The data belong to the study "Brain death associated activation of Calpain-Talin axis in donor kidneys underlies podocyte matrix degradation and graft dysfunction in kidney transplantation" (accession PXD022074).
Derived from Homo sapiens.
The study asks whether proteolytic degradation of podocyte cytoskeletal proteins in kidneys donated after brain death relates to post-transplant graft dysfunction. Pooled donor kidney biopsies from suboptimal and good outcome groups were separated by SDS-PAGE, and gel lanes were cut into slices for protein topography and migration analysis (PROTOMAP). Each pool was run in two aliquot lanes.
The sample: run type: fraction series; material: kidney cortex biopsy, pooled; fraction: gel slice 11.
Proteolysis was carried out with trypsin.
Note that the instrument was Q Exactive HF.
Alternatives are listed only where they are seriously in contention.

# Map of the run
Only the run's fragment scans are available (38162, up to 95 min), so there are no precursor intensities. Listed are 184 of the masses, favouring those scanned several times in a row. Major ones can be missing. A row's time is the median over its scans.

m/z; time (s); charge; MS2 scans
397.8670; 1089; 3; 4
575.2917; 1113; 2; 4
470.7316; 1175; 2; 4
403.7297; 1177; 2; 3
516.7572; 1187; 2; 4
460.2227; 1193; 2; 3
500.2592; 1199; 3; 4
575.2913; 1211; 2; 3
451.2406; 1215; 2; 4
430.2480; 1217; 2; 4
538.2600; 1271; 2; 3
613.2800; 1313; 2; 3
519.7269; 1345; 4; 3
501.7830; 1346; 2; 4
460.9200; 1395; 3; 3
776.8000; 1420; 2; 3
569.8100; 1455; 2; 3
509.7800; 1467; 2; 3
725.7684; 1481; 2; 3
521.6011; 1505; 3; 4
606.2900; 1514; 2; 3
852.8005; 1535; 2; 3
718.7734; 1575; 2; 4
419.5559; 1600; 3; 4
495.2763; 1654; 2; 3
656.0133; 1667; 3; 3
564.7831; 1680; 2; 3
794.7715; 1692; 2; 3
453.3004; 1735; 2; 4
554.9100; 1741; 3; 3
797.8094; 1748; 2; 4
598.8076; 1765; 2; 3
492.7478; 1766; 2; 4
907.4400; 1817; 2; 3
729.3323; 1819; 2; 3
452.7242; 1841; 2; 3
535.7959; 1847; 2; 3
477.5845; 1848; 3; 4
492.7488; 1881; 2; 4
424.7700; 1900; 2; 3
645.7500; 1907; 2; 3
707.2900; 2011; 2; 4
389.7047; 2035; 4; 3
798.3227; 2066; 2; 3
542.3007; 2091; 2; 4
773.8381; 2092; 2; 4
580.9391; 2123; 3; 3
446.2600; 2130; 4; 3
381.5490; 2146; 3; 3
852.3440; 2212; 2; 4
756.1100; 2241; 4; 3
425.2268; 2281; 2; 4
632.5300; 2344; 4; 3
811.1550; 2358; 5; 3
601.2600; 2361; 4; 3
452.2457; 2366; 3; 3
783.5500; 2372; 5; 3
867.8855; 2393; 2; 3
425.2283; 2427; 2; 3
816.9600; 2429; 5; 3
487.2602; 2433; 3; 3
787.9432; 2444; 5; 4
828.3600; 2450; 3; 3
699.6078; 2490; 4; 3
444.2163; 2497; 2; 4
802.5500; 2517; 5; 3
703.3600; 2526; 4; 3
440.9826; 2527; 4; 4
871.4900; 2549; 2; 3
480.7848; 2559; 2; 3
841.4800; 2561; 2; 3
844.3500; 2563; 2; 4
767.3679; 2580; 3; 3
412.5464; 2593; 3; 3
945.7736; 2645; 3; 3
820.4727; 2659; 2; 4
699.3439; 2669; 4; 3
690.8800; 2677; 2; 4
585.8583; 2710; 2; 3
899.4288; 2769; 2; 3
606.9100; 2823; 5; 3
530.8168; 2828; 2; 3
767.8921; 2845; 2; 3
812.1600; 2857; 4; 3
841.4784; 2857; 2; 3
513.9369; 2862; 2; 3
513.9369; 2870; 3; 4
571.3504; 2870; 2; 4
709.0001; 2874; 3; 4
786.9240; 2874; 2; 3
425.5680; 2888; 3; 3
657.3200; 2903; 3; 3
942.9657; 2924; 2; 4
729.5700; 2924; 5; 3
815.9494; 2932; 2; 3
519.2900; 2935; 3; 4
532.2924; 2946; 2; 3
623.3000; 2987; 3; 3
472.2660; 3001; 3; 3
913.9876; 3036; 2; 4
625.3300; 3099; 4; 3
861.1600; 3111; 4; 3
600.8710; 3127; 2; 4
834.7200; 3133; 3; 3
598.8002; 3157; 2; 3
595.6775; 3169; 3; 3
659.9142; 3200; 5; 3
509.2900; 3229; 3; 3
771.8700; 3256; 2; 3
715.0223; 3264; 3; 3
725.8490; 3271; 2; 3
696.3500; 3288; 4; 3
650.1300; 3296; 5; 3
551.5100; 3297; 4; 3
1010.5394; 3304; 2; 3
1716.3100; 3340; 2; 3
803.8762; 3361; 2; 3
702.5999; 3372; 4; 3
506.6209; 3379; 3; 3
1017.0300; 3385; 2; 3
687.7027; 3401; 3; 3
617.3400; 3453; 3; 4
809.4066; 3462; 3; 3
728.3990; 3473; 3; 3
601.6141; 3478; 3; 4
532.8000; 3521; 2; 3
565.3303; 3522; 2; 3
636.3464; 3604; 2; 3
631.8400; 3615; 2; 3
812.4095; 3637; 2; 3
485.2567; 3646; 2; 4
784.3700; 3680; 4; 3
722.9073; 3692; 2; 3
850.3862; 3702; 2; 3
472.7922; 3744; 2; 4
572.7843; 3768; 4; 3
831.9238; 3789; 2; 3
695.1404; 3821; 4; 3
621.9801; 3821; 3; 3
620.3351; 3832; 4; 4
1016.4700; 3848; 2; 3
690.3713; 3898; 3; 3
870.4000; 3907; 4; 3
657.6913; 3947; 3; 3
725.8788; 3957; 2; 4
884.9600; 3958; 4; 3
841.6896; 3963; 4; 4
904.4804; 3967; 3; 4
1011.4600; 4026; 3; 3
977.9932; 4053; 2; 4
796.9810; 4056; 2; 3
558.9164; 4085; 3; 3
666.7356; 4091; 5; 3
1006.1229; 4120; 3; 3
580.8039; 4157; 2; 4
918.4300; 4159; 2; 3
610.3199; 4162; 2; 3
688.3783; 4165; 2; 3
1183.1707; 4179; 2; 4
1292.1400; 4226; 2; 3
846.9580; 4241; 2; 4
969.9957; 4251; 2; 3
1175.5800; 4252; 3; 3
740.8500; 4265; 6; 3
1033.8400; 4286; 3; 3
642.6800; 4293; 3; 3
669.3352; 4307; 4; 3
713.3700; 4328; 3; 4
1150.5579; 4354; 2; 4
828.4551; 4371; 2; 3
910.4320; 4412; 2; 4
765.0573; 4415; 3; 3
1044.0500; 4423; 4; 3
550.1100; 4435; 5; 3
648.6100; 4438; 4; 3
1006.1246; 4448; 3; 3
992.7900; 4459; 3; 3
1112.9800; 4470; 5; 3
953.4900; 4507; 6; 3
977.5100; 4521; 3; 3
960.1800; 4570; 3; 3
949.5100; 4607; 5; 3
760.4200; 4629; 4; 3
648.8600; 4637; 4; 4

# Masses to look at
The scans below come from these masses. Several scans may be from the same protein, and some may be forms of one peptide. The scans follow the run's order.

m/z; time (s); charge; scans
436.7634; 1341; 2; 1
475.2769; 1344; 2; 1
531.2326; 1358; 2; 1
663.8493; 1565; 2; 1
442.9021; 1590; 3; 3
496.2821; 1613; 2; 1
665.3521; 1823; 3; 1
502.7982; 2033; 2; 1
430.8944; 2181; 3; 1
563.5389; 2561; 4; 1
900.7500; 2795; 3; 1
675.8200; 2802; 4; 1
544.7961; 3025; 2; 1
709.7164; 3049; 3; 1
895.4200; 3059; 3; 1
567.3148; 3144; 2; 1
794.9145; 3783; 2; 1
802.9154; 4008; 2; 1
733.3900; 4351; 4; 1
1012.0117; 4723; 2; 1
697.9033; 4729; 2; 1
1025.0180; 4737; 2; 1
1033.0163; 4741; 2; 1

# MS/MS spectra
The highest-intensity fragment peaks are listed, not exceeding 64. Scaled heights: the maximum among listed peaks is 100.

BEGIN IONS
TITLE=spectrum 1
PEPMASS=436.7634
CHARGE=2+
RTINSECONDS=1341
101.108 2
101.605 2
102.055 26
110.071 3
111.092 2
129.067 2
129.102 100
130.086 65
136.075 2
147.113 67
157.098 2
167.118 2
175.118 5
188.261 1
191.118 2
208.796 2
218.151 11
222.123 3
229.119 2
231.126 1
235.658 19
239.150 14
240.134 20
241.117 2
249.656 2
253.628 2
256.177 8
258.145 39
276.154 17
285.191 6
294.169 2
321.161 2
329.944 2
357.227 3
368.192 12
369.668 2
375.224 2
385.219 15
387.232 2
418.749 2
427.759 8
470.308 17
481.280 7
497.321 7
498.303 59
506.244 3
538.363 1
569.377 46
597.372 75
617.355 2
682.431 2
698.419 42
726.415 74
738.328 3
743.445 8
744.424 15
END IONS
Peptide matches:
- VREIVEK [98%]
Assigned peaks: 147.113 [y(1)] | 276.154 [y(2)] | 375.224 [y(3)] | 617.355 [y(5)] | 387.232 [y(6)^2] | 256.177 [b(2)] | 385.219 [b(3)] | 498.303 [b(4)] | 249.656 [b(4)^2] | 597.372 [b(5)] | 726.415 [b(6)] | 129.102 [y(1)-H2O] | 130.086 [y(1)-NH3] | 258.145 [y(2)-H2O] | 239.150 [b(2)-NH3] | 368.192 [b(3)-NH3] | 481.280 [b(4)-NH3] | 357.227 [a(3)] | 470.308 [a(4)] | 569.377 [a(5)] | 698.419 [a(6)] | 427.759 [parent-H2O^2] | 229.119 [internal VE] | 101.108 [K immonium] | 102.055 [E immonium]

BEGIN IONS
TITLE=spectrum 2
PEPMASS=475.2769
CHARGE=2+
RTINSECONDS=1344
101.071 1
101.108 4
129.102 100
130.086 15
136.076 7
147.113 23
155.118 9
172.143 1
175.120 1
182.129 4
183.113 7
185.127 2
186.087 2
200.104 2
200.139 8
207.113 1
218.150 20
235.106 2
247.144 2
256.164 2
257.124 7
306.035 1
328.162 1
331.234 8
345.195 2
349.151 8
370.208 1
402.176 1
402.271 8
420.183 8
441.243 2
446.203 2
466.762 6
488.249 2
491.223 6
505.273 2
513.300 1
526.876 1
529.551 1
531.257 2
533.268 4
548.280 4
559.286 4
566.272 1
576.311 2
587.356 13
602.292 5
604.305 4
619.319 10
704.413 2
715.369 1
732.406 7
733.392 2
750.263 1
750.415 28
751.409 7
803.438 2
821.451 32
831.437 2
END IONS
Peptide matches:
- KAYGQALAK [99%]
Assigned peaks: 147.113 [y(1)] | 218.150 [y(2)] | 331.234 [y(3)] | 402.271 [y(4)] | 587.356 [y(6)] | 750.415 [y(7)] | 821.451 [y(8)] | 200.139 [b(2)] | 548.280 [b(5)] | 619.319 [b(6)] | 732.406 [b(7)] | 803.438 [b(8)] | 129.102 [y(1)-H2O] | 130.086 [y(1)-NH3] | 513.300 [y(5)-NH3] | 733.392 [y(7)-NH3] | 182.129 [b(2)-H2O] | 183.113 [b(2)-NH3] | 345.195 [b(3)-H2O] | 531.257 [b(5)-NH3] | 602.292 [b(6)-NH3] | 101.108 [a(1)] | 172.143 [a(2)] | 704.413 [a(7)] | 466.762 [parent-NH3^2] | 185.127 [internal AL] | 186.087 [internal GQ] | 200.104 [internal QA] | 207.113 [internal AY-CO] | 235.106 [internal AY] | 256.164 [internal ALA] | 257.124 [internal GQA] | 349.151 [internal YGQ] | 370.208 [internal GQAL] | 101.071 [Q immonium] | 136.076 [Y immonium]

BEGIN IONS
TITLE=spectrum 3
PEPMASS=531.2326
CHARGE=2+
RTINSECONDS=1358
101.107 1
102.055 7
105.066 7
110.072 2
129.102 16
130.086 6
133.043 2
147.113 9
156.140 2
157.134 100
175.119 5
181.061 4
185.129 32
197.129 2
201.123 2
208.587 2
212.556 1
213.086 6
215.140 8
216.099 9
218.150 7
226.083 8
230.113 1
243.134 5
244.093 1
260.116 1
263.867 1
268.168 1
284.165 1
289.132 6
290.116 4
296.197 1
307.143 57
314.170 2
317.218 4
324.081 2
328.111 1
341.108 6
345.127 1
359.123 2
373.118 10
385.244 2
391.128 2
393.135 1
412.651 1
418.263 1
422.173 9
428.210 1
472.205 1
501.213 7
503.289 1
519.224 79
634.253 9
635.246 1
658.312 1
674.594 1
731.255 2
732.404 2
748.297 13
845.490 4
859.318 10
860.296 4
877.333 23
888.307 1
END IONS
Peptide matches:
- ALENDPDC(cam)K [99%]
Assigned peaks: 147.113 [y(1)] | 307.143 [y(2)] | 422.173 [y(3)] | 519.224 [y(4)] | 260.116 [y(4)^2] | 634.253 [y(5)] | 748.297 [y(6)] | 877.333 [y(7)] | 185.129 [b(2)] | 314.170 [b(3)] | 428.210 [b(4)] | 129.102 [y(1)-H2O] | 130.086 [y(1)-NH3] | 289.132 [y(2)-H2O] | 290.116 [y(2)-NH3] | 501.213 [y(4)-H2O] | 731.255 [y(6)-NH3] | 859.318 [y(7)-H2O] | 860.296 [y(7)-NH3] | 157.134 [a(2)] | 213.086 [internal DP] | 215.140 [internal LE-CO] | 216.099 [internal EN-CO] | 226.083 [internal EN-H2O] | 243.134 [internal LE] | 244.093 [internal EN] | 373.118 [internal PDC(cam)] | 472.205 [internal LEND] | 101.107 [K immonium] | 102.055 [E immonium] | 133.043 [C(cam) immonium]

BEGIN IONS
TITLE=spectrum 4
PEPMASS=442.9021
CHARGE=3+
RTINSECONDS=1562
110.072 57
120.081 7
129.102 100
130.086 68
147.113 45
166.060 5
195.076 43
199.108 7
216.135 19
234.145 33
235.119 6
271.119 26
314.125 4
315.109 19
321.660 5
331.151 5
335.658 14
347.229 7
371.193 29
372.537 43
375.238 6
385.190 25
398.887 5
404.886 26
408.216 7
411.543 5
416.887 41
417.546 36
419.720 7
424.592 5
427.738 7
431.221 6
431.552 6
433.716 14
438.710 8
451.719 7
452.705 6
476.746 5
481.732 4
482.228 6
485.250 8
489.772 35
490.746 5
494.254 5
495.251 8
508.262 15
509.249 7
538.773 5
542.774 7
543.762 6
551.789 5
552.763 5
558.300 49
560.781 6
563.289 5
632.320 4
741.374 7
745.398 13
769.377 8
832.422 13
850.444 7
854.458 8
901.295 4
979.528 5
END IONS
Peptide matches:
- NPHNDRFVLSK [99%]
Assigned peaks: 147.113 [y(1)] | 234.145 [y(2)] | 347.229 [y(3)] | 375.238 [y(6)^2] | 489.772 [y(8)^2] | 558.300 [y(9)^2] | 372.537 [y(9)^3] | 404.886 [y(10)^3] | 490.746 [b(8)^2] | 129.102 [y(1)-H2O] | 130.086 [y(1)-NH3] | 216.135 [y(2)-H2O] | 195.076 [b(2)-NH3] | 331.151 [b(3)-H2O] | 481.732 [b(8)-H2O^2] | 482.228 [b(8)-NH3^2] | 538.773 [b(9)-NH3^2] | 110.072 [H immonium] | 120.081 [F immonium]

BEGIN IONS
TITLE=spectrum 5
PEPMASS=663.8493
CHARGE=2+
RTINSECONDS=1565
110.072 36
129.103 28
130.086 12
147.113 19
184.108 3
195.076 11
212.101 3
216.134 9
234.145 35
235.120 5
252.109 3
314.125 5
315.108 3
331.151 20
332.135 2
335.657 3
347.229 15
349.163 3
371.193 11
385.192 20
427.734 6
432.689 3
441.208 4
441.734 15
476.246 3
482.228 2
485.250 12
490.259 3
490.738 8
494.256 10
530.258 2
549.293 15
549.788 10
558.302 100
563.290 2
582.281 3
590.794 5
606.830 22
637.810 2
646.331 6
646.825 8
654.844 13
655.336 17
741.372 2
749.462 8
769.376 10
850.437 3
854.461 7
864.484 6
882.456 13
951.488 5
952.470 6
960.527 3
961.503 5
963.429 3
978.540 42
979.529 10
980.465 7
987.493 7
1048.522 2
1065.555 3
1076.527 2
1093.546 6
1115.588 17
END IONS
The same neutral mass as scan 4, at another charge and at about the same time. Recurring here: scan 4's b(8)^2, y(1), y(2), y(3) and y(9)^2.
Peptide matches:
- NPHNDRFVLSK [99%]
Assigned peaks: 147.113 [y(1)] | 234.145 [y(2)] | 347.229 [y(3)] | 749.462 [y(6)] | 864.484 [y(7)] | 978.540 [y(8)] | 1115.588 [y(9)] | 558.302 [y(9)^2] | 606.830 [y(10)^2] | 212.101 [b(2)] | 349.163 [b(3)] | 441.208 [b(7)^2] | 980.465 [b(8)] | 490.738 [b(8)^2] | 1093.546 [b(9)] | 590.794 [b(10)^2] | 129.103 [y(1)-H2O] | 130.086 [y(1)-NH3] | 216.134 [y(2)-H2O] | 960.527 [y(8)-H2O] | 961.503 [y(8)-NH3] | 549.293 [y(9)-H2O^2] | 549.788 [y(9)-NH3^2] | 195.076 [b(2)-NH3] | 331.151 [b(3)-H2O] | 332.135 [b(3)-NH3] | 432.689 [b(7)-NH3^2] | 963.429 [b(8)-NH3] | 482.228 [b(8)-NH3^2] | 1076.527 [b(9)-NH3] | 582.281 [b(10)-NH3^2] | 184.108 [a(2)] | 952.470 [a(8)] | 1065.555 [a(9)] | 654.844 [parent-H2O^2] | 655.336 [parent-NH3^2] | 235.120 [internal PH] | 252.109 [internal HN] | 110.072 [H immonium]

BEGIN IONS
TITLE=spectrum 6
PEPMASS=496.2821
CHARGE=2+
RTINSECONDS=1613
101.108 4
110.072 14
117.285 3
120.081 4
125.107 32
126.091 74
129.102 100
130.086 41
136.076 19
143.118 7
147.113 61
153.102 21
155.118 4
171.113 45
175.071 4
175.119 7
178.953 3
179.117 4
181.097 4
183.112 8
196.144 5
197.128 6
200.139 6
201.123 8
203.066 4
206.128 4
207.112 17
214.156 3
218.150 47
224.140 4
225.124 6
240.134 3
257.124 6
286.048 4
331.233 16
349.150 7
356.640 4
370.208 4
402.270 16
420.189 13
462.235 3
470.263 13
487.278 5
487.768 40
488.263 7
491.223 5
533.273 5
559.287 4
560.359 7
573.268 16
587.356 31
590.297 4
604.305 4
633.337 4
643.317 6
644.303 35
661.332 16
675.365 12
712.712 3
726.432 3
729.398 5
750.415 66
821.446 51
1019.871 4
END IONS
Compared with scan 2, this peptide measures about 42.01 Da heavier. Shared peaks include that scan's y(1), y(2), y(3), y(4), y(6), y(7) and y(8). Moved by the same mass: that scan's b(5) to 590.297, b(6) to 661.332.
Peptide matches:
- (ac)-KAYGQALAK [90%]
Assigned peaks: 147.113 [y(1)] | 218.150 [y(2)] | 331.233 [y(3)] | 402.270 [y(4)] | 587.356 [y(6)] | 750.415 [y(7)] | 821.446 [y(8)] | 171.113 [b(1)] | 462.235 [b(4)] | 590.297 [b(5)] | 661.332 [b(6)] | 129.102 [y(1)-H2O] | 130.086 [y(1)-NH3] | 200.139 [y(2)-H2O] | 201.123 [y(2)-NH3] | 224.140 [b(2)-H2O] | 225.124 [b(2)-NH3] | 573.268 [b(5)-NH3] | 643.317 [b(6)-H2O] | 644.303 [b(6)-NH3] | 143.118 [a(1)] | 214.156 [a(2)] | 633.337 [a(6)] | 487.278 [parent-H2O^2] | 487.768 [parent-NH3^2] | 257.124 [internal GQA] | 349.150 [internal YGQ] | 370.208 [internal GQAL] | 420.189 [internal AYGQ] | 101.108 [K immonium] | 136.076 [Y immonium]

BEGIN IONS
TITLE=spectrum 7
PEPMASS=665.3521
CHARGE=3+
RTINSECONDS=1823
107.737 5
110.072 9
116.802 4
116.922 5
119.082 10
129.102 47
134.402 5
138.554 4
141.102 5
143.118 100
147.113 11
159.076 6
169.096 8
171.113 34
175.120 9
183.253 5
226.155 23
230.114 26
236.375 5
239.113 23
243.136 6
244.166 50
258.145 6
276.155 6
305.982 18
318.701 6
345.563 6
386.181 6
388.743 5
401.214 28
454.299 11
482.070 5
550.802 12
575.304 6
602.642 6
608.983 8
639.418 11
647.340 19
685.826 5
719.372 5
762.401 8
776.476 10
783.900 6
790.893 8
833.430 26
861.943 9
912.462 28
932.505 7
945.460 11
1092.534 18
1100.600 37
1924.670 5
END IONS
Peptide matches:
- GITGVEDKESW(ox)HGKPLPK [65%]
- other [35%]
Assigned peaks: 147.113 [y(1)] | 244.166 [y(2)] | 454.299 [y(4)] | 639.418 [y(6)] | 776.476 [y(7)] | 388.743 [y(7)^2] | 719.372 [y(12)^2] | 783.900 [y(13)^2] | 833.430 [y(14)^2] | 861.943 [y(15)^2] | 912.462 [y(16)^2] | 171.113 [b(2)] | 129.102 [y(1)-H2O] | 226.155 [y(2)-H2O] | 143.118 [a(2)] | 159.076 [internal TG] | 258.145 [internal KE] | 110.072 [H immonium]

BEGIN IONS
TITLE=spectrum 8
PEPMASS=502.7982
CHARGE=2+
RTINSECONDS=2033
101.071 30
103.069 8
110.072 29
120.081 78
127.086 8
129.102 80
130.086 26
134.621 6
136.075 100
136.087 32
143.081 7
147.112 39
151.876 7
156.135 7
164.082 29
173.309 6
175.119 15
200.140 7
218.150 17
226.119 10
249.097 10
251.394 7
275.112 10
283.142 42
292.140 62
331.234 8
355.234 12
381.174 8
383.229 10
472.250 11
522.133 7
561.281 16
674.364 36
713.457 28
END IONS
Peptide matches:
- (+26)-HQPTAIIAK [90%]
Assigned peaks: 147.112 [y(1)] | 218.150 [y(2)] | 331.234 [y(3)] | 713.457 [y(7)] | 164.082 [b(1)] | 292.140 [b(2)] | 561.281 [b(5)] | 674.364 [b(6)] | 129.102 [y(1)-H2O] | 130.086 [y(1)-NH3] | 200.140 [y(2)-H2O] | 275.112 [b(2)-NH3] | 136.087 [a(1)] | 226.119 [internal QP] | 383.229 [internal PTAI] | 101.071 [Q immonium] | 110.072 [H immonium]

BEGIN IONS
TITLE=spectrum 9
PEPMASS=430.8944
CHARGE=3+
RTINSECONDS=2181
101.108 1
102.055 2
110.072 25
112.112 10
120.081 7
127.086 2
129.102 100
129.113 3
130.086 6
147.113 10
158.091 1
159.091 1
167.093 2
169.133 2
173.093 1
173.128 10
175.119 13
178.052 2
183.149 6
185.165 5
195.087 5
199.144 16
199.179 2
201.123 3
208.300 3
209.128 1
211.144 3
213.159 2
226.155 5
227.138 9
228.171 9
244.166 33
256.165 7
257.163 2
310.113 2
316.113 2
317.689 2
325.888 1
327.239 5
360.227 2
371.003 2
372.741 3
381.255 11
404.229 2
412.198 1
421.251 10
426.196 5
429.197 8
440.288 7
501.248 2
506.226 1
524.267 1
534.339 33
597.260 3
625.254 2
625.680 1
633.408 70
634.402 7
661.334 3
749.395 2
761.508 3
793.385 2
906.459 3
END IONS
Peptide matches:
- (+26)-ISSDLDGHPVPK [85%]
- other [15%]
Assigned peaks: 147.113 [y(1)] | 244.166 [y(2)] | 440.288 [y(4)] | 317.689 [y(6)^2] | 749.395 [y(7)] | 227.138 [b(2)] | 429.197 [b(4)] | 426.196 [b(8)^2] | 524.267 [b(10)^2] | 129.102 [y(1)-H2O] | 130.086 [y(1)-NH3] | 226.155 [y(2)-H2O] | 209.128 [b(2)-H2O] | 112.112 [a(1)] | 199.144 [a(2)] | 310.113 [internal DGH] | 101.108 [K immonium] | 110.072 [H immonium]

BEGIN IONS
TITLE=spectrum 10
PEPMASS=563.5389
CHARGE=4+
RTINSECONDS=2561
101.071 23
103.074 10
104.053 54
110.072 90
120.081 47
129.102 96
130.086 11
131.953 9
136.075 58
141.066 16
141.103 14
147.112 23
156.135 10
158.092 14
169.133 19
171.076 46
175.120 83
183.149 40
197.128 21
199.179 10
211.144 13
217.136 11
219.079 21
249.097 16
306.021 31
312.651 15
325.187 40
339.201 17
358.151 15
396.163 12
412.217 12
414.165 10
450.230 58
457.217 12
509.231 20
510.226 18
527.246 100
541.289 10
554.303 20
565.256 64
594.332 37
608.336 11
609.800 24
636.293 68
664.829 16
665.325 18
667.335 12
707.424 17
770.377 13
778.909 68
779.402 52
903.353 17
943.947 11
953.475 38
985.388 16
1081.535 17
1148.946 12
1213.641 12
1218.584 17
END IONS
Peptide matches:
- (+26)-LGQSDPAPLQHQMDIYQKR [90%]
Assigned peaks: 175.120 [y(1)] | 594.332 [y(4)] | 707.424 [y(5)] | 953.475 [y(7)] | 1081.535 [y(8)] | 1218.584 [y(9)] | 609.800 [y(9)^2] | 778.909 [y(12)^2] | 197.128 [b(2)] | 325.187 [b(3)] | 412.217 [b(4)] | 527.246 [b(5)] | 158.092 [y(1)-NH3] | 664.829 [y(10)-H2O^2] | 665.325 [y(10)-NH3^2] | 770.377 [y(12)-NH3^2] | 509.231 [b(5)-H2O] | 510.226 [b(5)-NH3] | 169.133 [a(2)] | 183.149 [internal PL-CO] | 211.144 [internal PL] | 339.201 [internal PLQ] | 101.071 [Q immonium] | 104.053 [M immonium] | 110.072 [H immonium] | 136.075 [Y immonium]

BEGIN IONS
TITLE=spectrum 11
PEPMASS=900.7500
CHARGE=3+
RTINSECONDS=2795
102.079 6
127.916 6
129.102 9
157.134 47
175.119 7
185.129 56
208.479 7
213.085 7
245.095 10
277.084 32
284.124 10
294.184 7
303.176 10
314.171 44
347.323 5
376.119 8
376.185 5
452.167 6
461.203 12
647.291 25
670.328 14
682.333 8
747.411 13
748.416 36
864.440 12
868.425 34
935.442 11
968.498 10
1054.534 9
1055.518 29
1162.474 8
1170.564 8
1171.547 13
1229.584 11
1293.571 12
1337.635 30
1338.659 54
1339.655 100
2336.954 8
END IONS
Peptide matches:
- ALENDPDC(cam)KHLIPM(ox)NPNDDSLFK at M+1 [35%]
- ALEN(deam)DPDC(cam)KHLIPM(ox)NPNDDSLFK [20%]
- other [45%]
A deamidated peptide is hard to tell from a heavier isotope of the unmodified one.
Assigned peaks, assuming the first: 294.184 [y(2)] | 935.442 [y(8)] | 185.129 [b(2)] | 314.171 [b(3)] | 1293.571 [b(11)] | 647.291 [b(11)^2] | 129.102 [y(1)-H2O] | 1162.474 [b(10)-H2O] | 157.134 [a(2)]

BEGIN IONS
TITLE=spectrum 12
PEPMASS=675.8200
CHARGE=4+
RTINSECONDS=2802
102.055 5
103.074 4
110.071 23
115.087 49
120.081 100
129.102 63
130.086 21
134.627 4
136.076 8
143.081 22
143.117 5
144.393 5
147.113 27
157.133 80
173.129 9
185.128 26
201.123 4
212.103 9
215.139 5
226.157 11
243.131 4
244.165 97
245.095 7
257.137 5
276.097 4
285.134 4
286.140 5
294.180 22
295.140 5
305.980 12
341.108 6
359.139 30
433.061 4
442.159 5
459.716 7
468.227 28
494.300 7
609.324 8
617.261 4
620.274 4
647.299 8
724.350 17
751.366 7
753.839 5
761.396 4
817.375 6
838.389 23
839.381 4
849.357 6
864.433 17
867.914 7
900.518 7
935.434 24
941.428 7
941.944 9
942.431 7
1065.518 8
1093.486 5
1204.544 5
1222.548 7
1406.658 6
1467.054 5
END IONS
Peptide matches:
- ALENDPDC(cam)KHLIPM(ox)NPNDDSLFK at M+1 [75%]
- ALENDPDC(cam)KHLIPM(ox)N(deam)PNDDSLFK [10%]
- other [15%]
A deamidated peptide is hard to tell from a heavier isotope of the unmodified one.
Assigned peaks, assuming the first: 147.113 [y(1)] | 294.180 [y(2)] | 494.300 [y(4)] | 609.324 [y(5)] | 724.350 [y(6)] | 838.389 [y(7)] | 935.434 [y(8)] | 468.227 [y(8)^2] | 185.128 [b(2)] | 647.299 [b(11)^2] | 1406.658 [b(12)] | 129.102 [y(1)-H2O] | 130.086 [y(1)-NH3] | 459.716 [y(8)-NH3^2] | 751.366 [y(13)-H2O^2] | 817.375 [b(14)-NH3^2] | 157.133 [a(2)] | 173.129 [internal SL-CO] | 201.123 [internal SL] | 212.103 [internal NP] | 245.095 [internal PM(ox)] | 359.139 [internal PM(ox)N] | 442.159 [internal NDPD] | 102.055 [E immonium] | 110.071 [H immonium] | 120.081 [F immonium]

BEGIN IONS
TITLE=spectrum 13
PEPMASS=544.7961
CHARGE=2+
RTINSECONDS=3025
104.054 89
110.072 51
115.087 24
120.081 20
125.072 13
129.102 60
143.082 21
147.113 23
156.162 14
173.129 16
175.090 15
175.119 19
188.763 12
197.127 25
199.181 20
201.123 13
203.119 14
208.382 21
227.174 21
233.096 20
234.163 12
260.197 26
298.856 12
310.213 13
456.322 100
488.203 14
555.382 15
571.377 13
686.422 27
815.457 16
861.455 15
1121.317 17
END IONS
Peptide matches:
- AAMEMVPVLK [99%]
Assigned peaks: 147.113 [y(1)] | 260.197 [y(2)] | 456.322 [y(4)] | 555.382 [y(5)] | 686.422 [y(6)] | 815.457 [y(7)] | 143.082 [b(2)] | 129.102 [y(1)-H2O] | 125.072 [b(2)-H2O] | 115.087 [a(2)] | 197.127 [internal VP] | 310.213 [internal PVL] | 104.054 [M immonium]

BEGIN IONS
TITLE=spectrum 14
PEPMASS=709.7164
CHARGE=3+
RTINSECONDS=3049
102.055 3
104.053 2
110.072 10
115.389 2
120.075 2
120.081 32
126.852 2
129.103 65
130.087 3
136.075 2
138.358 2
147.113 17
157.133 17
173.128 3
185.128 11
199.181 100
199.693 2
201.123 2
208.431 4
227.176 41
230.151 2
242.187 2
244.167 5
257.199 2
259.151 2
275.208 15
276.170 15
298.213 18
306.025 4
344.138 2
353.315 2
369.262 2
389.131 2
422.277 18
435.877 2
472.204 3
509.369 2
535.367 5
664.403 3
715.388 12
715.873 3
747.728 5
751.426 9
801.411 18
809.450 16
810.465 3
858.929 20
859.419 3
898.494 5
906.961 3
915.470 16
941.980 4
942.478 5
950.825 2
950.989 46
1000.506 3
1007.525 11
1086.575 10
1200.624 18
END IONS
Peptide matches:
- IIALDGDTKNSTFSEIFKK [99%]
Assigned peaks: 147.113 [y(1)] | 275.208 [y(2)] | 422.277 [y(3)] | 535.367 [y(4)] | 664.403 [y(5)] | 751.426 [y(6)] | 898.494 [y(7)] | 1086.575 [y(9)] | 1200.624 [y(10)] | 715.388 [y(12)^2] | 801.411 [y(14)^2] | 858.929 [y(15)^2] | 915.470 [y(16)^2] | 950.989 [y(17)^2] | 1007.525 [y(18)^2] | 227.176 [b(2)] | 298.213 [b(3)] | 129.103 [y(1)-H2O] | 130.087 [y(1)-NH3] | 257.199 [y(2)-H2O] | 906.961 [y(16)-NH3^2] | 941.980 [y(17)-H2O^2] | 942.478 [y(17)-NH3^2] | 199.181 [a(2)] | 157.133 [internal IA-CO] | 185.128 [internal IA] | 230.151 [internal TK] | 276.170 [internal FK] | 389.131 [internal DGDT] | 102.055 [E immonium] | 120.081 [F immonium]

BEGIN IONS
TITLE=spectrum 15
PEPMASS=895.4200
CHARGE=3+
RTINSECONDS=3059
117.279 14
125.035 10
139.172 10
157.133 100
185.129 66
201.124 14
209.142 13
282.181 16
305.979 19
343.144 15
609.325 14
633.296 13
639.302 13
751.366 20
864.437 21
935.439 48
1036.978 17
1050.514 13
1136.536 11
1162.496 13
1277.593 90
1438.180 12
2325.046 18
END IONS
Peptide matches:
- ALENDPDC(cam)KHLIPMNPNDDSLFK at M+1 [50%]
- ALEN(deam)DPDC(cam)KHLIPMNPNDDSLFK [5%]
- other [45%]
A deamidated peptide is hard to tell from a heavier isotope of the unmodified one.
Assigned peaks, assuming the first: 609.325 [y(5)] | 935.439 [y(8)] | 1277.593 [y(11)] | 639.302 [y(11)^2] | 185.129 [b(2)] | 1162.496 [b(10)-H2O] | 157.133 [a(2)] | 201.124 [internal SL] | 343.144 [internal PMN]

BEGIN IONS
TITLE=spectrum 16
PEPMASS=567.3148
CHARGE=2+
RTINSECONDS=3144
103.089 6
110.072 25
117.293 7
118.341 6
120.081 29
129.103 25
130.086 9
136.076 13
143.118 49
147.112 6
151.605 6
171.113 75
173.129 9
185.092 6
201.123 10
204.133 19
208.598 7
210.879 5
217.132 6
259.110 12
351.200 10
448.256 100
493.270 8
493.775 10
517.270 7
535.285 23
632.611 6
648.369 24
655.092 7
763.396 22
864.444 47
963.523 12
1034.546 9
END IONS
Peptide matches:
- VAVTDLSPFGK [99%]
Assigned peaks: 147.112 [y(1)] | 204.133 [y(2)] | 351.200 [y(3)] | 448.256 [y(4)] | 535.285 [y(5)] | 648.369 [y(6)] | 763.396 [y(7)] | 864.444 [y(8)] | 1034.546 [y(10)] | 171.113 [b(2)] | 129.103 [y(1)-H2O] | 130.086 [y(1)-NH3] | 517.270 [y(5)-H2O] | 143.118 [a(2)] | 173.129 [internal VT-CO] | 185.092 [internal SP] | 201.123 [internal VT] | 120.081 [F immonium]

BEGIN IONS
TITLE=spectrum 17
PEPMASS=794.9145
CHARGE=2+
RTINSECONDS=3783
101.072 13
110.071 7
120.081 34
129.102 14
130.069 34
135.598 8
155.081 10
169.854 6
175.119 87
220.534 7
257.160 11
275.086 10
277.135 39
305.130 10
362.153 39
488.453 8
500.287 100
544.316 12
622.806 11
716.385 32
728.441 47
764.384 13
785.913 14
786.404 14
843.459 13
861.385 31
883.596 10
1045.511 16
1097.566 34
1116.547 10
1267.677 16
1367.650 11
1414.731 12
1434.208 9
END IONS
Peptide matches:
- (+26)-MFGIDRDAIAQAVR [90%]
Assigned peaks: 175.119 [y(1)] | 544.316 [y(5)] | 728.441 [y(7)] | 843.459 [y(8)] | 500.287 [y(9)^2] | 716.385 [y(13)^2] | 305.130 [b(2)] | 362.153 [b(3)] | 861.385 [b(7)] | 1045.511 [b(9)] | 1116.547 [b(10)] | 622.806 [b(11)^2] | 1414.731 [b(13)] | 257.160 [y(2)-NH3] | 1097.566 [y(10)-NH3] | 1267.677 [y(12)-NH3] | 130.069 [a(1)] | 277.135 [a(2)] | 785.913 [parent-H2O^2] | 786.404 [parent-NH3^2] | 101.072 [Q immonium] | 120.081 [F immonium]

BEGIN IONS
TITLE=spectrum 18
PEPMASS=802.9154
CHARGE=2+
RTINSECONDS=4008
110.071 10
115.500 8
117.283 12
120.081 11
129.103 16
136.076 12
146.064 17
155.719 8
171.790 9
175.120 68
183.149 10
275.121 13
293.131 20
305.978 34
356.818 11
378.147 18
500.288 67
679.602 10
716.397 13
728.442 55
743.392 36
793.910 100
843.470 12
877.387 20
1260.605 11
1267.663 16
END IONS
Relative to scan 17, the neutral mass is about 16.00 Da heavier. Recurring here: scan 17's y(1), y(7), y(8), y(9)^2 and y(13)^2. Moved by the same mass: that scan's b(3) to 378.147, b(7) to 877.387.
Peptide matches:
- (ac)-MFGIDRDAIAQAVR [90%]
Assigned peaks: 175.120 [y(1)] | 728.442 [y(7)] | 843.470 [y(8)] | 500.288 [y(9)^2] | 716.397 [y(13)^2] | 378.147 [b(3)] | 877.387 [b(7)] | 1260.605 [b(11)] | 1267.663 [y(12)-NH3] | 146.064 [a(1)] | 293.131 [a(2)] | 793.910 [parent-H2O^2] | 120.081 [F immonium]

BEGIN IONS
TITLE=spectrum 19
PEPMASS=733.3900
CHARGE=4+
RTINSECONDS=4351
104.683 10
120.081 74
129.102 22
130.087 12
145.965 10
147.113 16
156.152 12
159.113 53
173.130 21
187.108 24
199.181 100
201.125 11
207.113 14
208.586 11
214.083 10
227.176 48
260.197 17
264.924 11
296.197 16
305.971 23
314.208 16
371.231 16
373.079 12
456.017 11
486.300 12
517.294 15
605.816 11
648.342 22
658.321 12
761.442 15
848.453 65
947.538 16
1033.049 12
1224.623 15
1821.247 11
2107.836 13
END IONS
Peptide matches:
- ILSVADSNKDGKISFEEFVSLMQELK at M+3 [85%]
- ILSVADSN(deam)KDGKISFEEFVSLMQELK at M+2 [5%]
A deamidated peptide is hard to tell from a heavier isotope of the unmodified one.
Assigned peaks, assuming the first: 147.113 [y(1)] | 260.197 [y(2)] | 517.294 [y(4)] | 648.342 [y(5)] | 848.453 [y(7)] | 947.538 [y(8)] | 227.176 [b(2)] | 314.208 [b(3)] | 129.102 [y(1)-H2O] | 130.087 [y(1)-NH3] | 371.231 [y(3)-H2O] | 296.197 [b(3)-H2O] | 605.816 [b(12)-H2O^2] | 199.181 [a(2)] | 159.113 [internal SV-CO] | 173.130 [internal LS-CO] | 187.108 [internal SV] | 201.125 [internal LS] | 120.081 [F immonium]

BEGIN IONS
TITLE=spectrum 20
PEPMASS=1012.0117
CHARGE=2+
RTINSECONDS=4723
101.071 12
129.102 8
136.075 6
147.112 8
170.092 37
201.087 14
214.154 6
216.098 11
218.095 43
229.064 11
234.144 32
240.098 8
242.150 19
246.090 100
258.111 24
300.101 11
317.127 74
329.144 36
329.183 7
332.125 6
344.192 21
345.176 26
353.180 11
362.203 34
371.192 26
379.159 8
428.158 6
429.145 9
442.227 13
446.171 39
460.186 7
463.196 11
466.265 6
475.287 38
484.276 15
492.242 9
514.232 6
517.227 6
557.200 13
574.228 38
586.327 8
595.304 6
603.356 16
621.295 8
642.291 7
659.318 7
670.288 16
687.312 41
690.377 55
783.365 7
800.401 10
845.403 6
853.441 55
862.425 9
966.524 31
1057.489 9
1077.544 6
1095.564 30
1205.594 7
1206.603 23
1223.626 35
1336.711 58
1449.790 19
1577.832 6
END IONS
Peptide matches:
- NMAEQIIQEIYSQIQSK [99%]
Assigned peaks: 147.112 [y(1)] | 234.144 [y(2)] | 362.203 [y(3)] | 475.287 [y(4)] | 690.377 [y(6)] | 853.441 [y(7)] | 966.524 [y(8)] | 1095.564 [y(9)] | 1223.626 [y(10)] | 1336.711 [y(11)] | 1449.790 [y(12)] | 246.090 [b(2)] | 317.127 [b(3)] | 446.171 [b(4)] | 574.228 [b(5)] | 687.312 [b(6)] | 800.401 [b(7)] | 1057.489 [b(9)] | 129.102 [y(1)-H2O] | 344.192 [y(3)-H2O] | 345.176 [y(3)-NH3] | 1206.603 [y(10)-NH3] | 229.064 [b(2)-NH3] | 300.101 [b(3)-NH3] | 428.158 [b(4)-H2O] | 429.145 [b(4)-NH3] | 557.200 [b(5)-NH3] | 670.288 [b(6)-NH3] | 783.365 [b(7)-NH3] | 218.095 [a(2)] | 659.318 [a(6)] | 201.087 [internal AE] | 214.154 [internal QI-CO] | 216.098 [internal SQ] | 240.098 [internal EQ-H2O] | 242.150 [internal QI] | 258.111 [internal EQ] | 329.144 [internal AEQ] | 329.183 [internal SQI] | 332.125 [internal MAE] | 353.180 [internal EQI-H2O] | 371.192 [internal EQI] | 379.159 [internal YSQ] | 442.227 [internal AEQI] | 460.186 [internal MAEQ] | 484.276 [internal EQII] | 492.242 [internal IYSQ] | 101.071 [Q immonium] | 136.075 [Y immonium]

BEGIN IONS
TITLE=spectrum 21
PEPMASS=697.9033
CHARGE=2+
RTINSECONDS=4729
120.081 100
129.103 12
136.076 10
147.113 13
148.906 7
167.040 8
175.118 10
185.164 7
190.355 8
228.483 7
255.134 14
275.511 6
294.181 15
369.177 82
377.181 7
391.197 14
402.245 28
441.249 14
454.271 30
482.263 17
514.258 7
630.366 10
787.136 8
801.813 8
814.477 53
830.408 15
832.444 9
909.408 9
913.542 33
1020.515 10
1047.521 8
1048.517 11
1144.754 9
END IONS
Peptide matches:
- (+26)-LDNLVAILDINR [85%]
- other [15%]
Assigned peaks: 175.118 [y(1)] | 402.245 [y(3)] | 630.366 [y(5)] | 814.477 [y(7)] | 913.542 [y(8)] | 255.134 [b(2)] | 369.177 [b(3)] | 482.263 [b(4)]

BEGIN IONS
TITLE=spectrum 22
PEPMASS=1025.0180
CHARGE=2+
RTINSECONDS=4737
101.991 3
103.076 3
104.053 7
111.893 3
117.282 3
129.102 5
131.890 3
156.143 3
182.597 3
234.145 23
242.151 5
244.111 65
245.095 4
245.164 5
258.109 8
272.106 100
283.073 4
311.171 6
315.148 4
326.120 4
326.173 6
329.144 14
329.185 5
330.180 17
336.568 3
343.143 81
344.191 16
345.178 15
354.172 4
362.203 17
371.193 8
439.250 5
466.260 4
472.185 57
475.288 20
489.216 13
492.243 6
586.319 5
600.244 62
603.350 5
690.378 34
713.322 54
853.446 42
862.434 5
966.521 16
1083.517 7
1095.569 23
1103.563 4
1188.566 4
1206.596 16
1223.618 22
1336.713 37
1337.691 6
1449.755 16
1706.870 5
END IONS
Compared with scan 20, the neutral mass is about 26.01 Da heavier. Shared peaks include that scan's y(3), y(4), y(6), y(7), y(8), y(9), y(10) and y(11). Moved by the same mass: that scan's b(2) to 272.106, b(3) to 343.143, b(4) to 472.185, b(5) to 600.244, b(6) to 713.322.
Peptide matches:
- (+26)-NMAEQIIQEIYSQIQSK [90%]
Assigned peaks: 234.145 [y(2)] | 362.203 [y(3)] | 475.288 [y(4)] | 603.350 [y(5)] | 690.378 [y(6)] | 853.446 [y(7)] | 966.521 [y(8)] | 1095.569 [y(9)] | 1223.618 [y(10)] | 1336.713 [y(11)] | 1706.870 [y(14)] | 272.106 [b(2)] | 343.143 [b(3)] | 472.185 [b(4)] | 600.244 [b(5)] | 713.322 [b(6)] | 1083.517 [b(9)] | 129.102 [y(1)-H2O] | 344.191 [y(3)-H2O] | 345.178 [y(3)-NH3] | 586.319 [y(5)-NH3] | 1206.596 [y(10)-NH3] | 326.120 [b(3)-NH3] | 244.111 [a(2)] | 315.148 [a(3)] | 242.151 [internal QI] | 258.109 [internal EQ] | 329.144 [internal AEQ] | 371.193 [internal EQI] | 492.243 [internal IYSQ] | 104.053 [M immonium]

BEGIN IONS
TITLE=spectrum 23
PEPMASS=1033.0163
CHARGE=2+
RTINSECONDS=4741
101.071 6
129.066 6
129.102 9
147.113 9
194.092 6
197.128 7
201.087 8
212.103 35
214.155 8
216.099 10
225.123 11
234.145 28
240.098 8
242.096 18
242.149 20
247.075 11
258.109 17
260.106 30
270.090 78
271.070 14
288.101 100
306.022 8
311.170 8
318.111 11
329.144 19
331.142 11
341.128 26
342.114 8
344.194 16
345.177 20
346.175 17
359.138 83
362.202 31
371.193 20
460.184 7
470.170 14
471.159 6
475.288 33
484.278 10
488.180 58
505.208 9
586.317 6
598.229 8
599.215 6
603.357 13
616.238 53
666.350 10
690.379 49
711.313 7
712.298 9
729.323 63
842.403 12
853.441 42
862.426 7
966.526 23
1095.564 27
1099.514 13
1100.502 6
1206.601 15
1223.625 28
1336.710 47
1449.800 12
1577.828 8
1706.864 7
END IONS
Peptide matches: unassigned

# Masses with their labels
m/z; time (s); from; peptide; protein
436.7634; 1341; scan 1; VREIVEK; PLS1 (or a close relative)
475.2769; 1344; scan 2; KAYGQALAK; TKT
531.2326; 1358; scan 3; ALENDPDC(cam)K; PLS1
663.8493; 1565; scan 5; NPHNDRFVLSK; TKT
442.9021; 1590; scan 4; NPHNDRFVLSK; TKT
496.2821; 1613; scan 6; (ac)-KAYGQALAK; TKT
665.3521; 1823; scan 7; GITGVEDKESW(ox)HGKPLPK (uncertain); TKT, if the peptide is right
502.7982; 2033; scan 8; (+26)-HQPTAIIAK; TKT
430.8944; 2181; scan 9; (+26)-ISSDLDGHPVPK; TKT
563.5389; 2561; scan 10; (+26)-LGQSDPAPLQHQMDIYQKR; TKT
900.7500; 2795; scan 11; ALENDPDC(cam)KHLIPM(ox)NPNDDSLFK at M+1 (only a guess); PLS1, if the peptide is right
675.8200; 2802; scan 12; ALENDPDC(cam)KHLIPM(ox)NPNDDSLFK at M+1 (uncertain); PLS1
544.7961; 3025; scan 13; AAMEMVPVLK; DMGDH
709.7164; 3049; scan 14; IIALDGDTKNSTFSEIFKK; TKT
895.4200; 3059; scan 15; ALENDPDC(cam)KHLIPMNPNDDSLFK at M+1 (uncertain); PLS1, if the peptide is right
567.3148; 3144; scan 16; VAVTDLSPFGK; DMGDH
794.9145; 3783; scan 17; (+26)-MFGIDRDAIAQAVR; TKT
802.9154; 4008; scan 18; (ac)-MFGIDRDAIAQAVR; TKT
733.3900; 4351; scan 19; ILSVADSNKDGKISFEEFVSLMQELK at M+3; PLS1
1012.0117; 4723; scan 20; NMAEQIIQEIYSQIQSK; TKT
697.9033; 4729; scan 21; (+26)-LDNLVAILDINR; TKT
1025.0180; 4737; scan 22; (+26)-NMAEQIIQEIYSQIQSK; TKT
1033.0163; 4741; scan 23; unknown; -

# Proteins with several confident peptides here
- Scans 1, 3, 12 and 19: 4 peptides of Plastin-1 (PLS1, Q14651). These scans cover residues 52-84 and 135-157 of its 629 residues. 1 of the peptides could also come from a close relative. Scans 11 and 15 may belong here too.
- Scans 2, 4, 5, 6, 8, 9, 10, 14, 17, 18, 20, 21 and 22: 9 peptides of Transketolase (TKT, P29401). These scans cover residues 65-75, 103-114, 175-205, 233-241, 265-281, 319-327, 335-353 and 604-617 of its 623 residues. Scan 7 may belong here too.
- Scans 13 and 16: 2 peptides of Dimethylglycine dehydrogenase, mitochondrial (DMGDH, Q9UI17). These scans cover residues 351-360 and 529-539 of its 866 residues.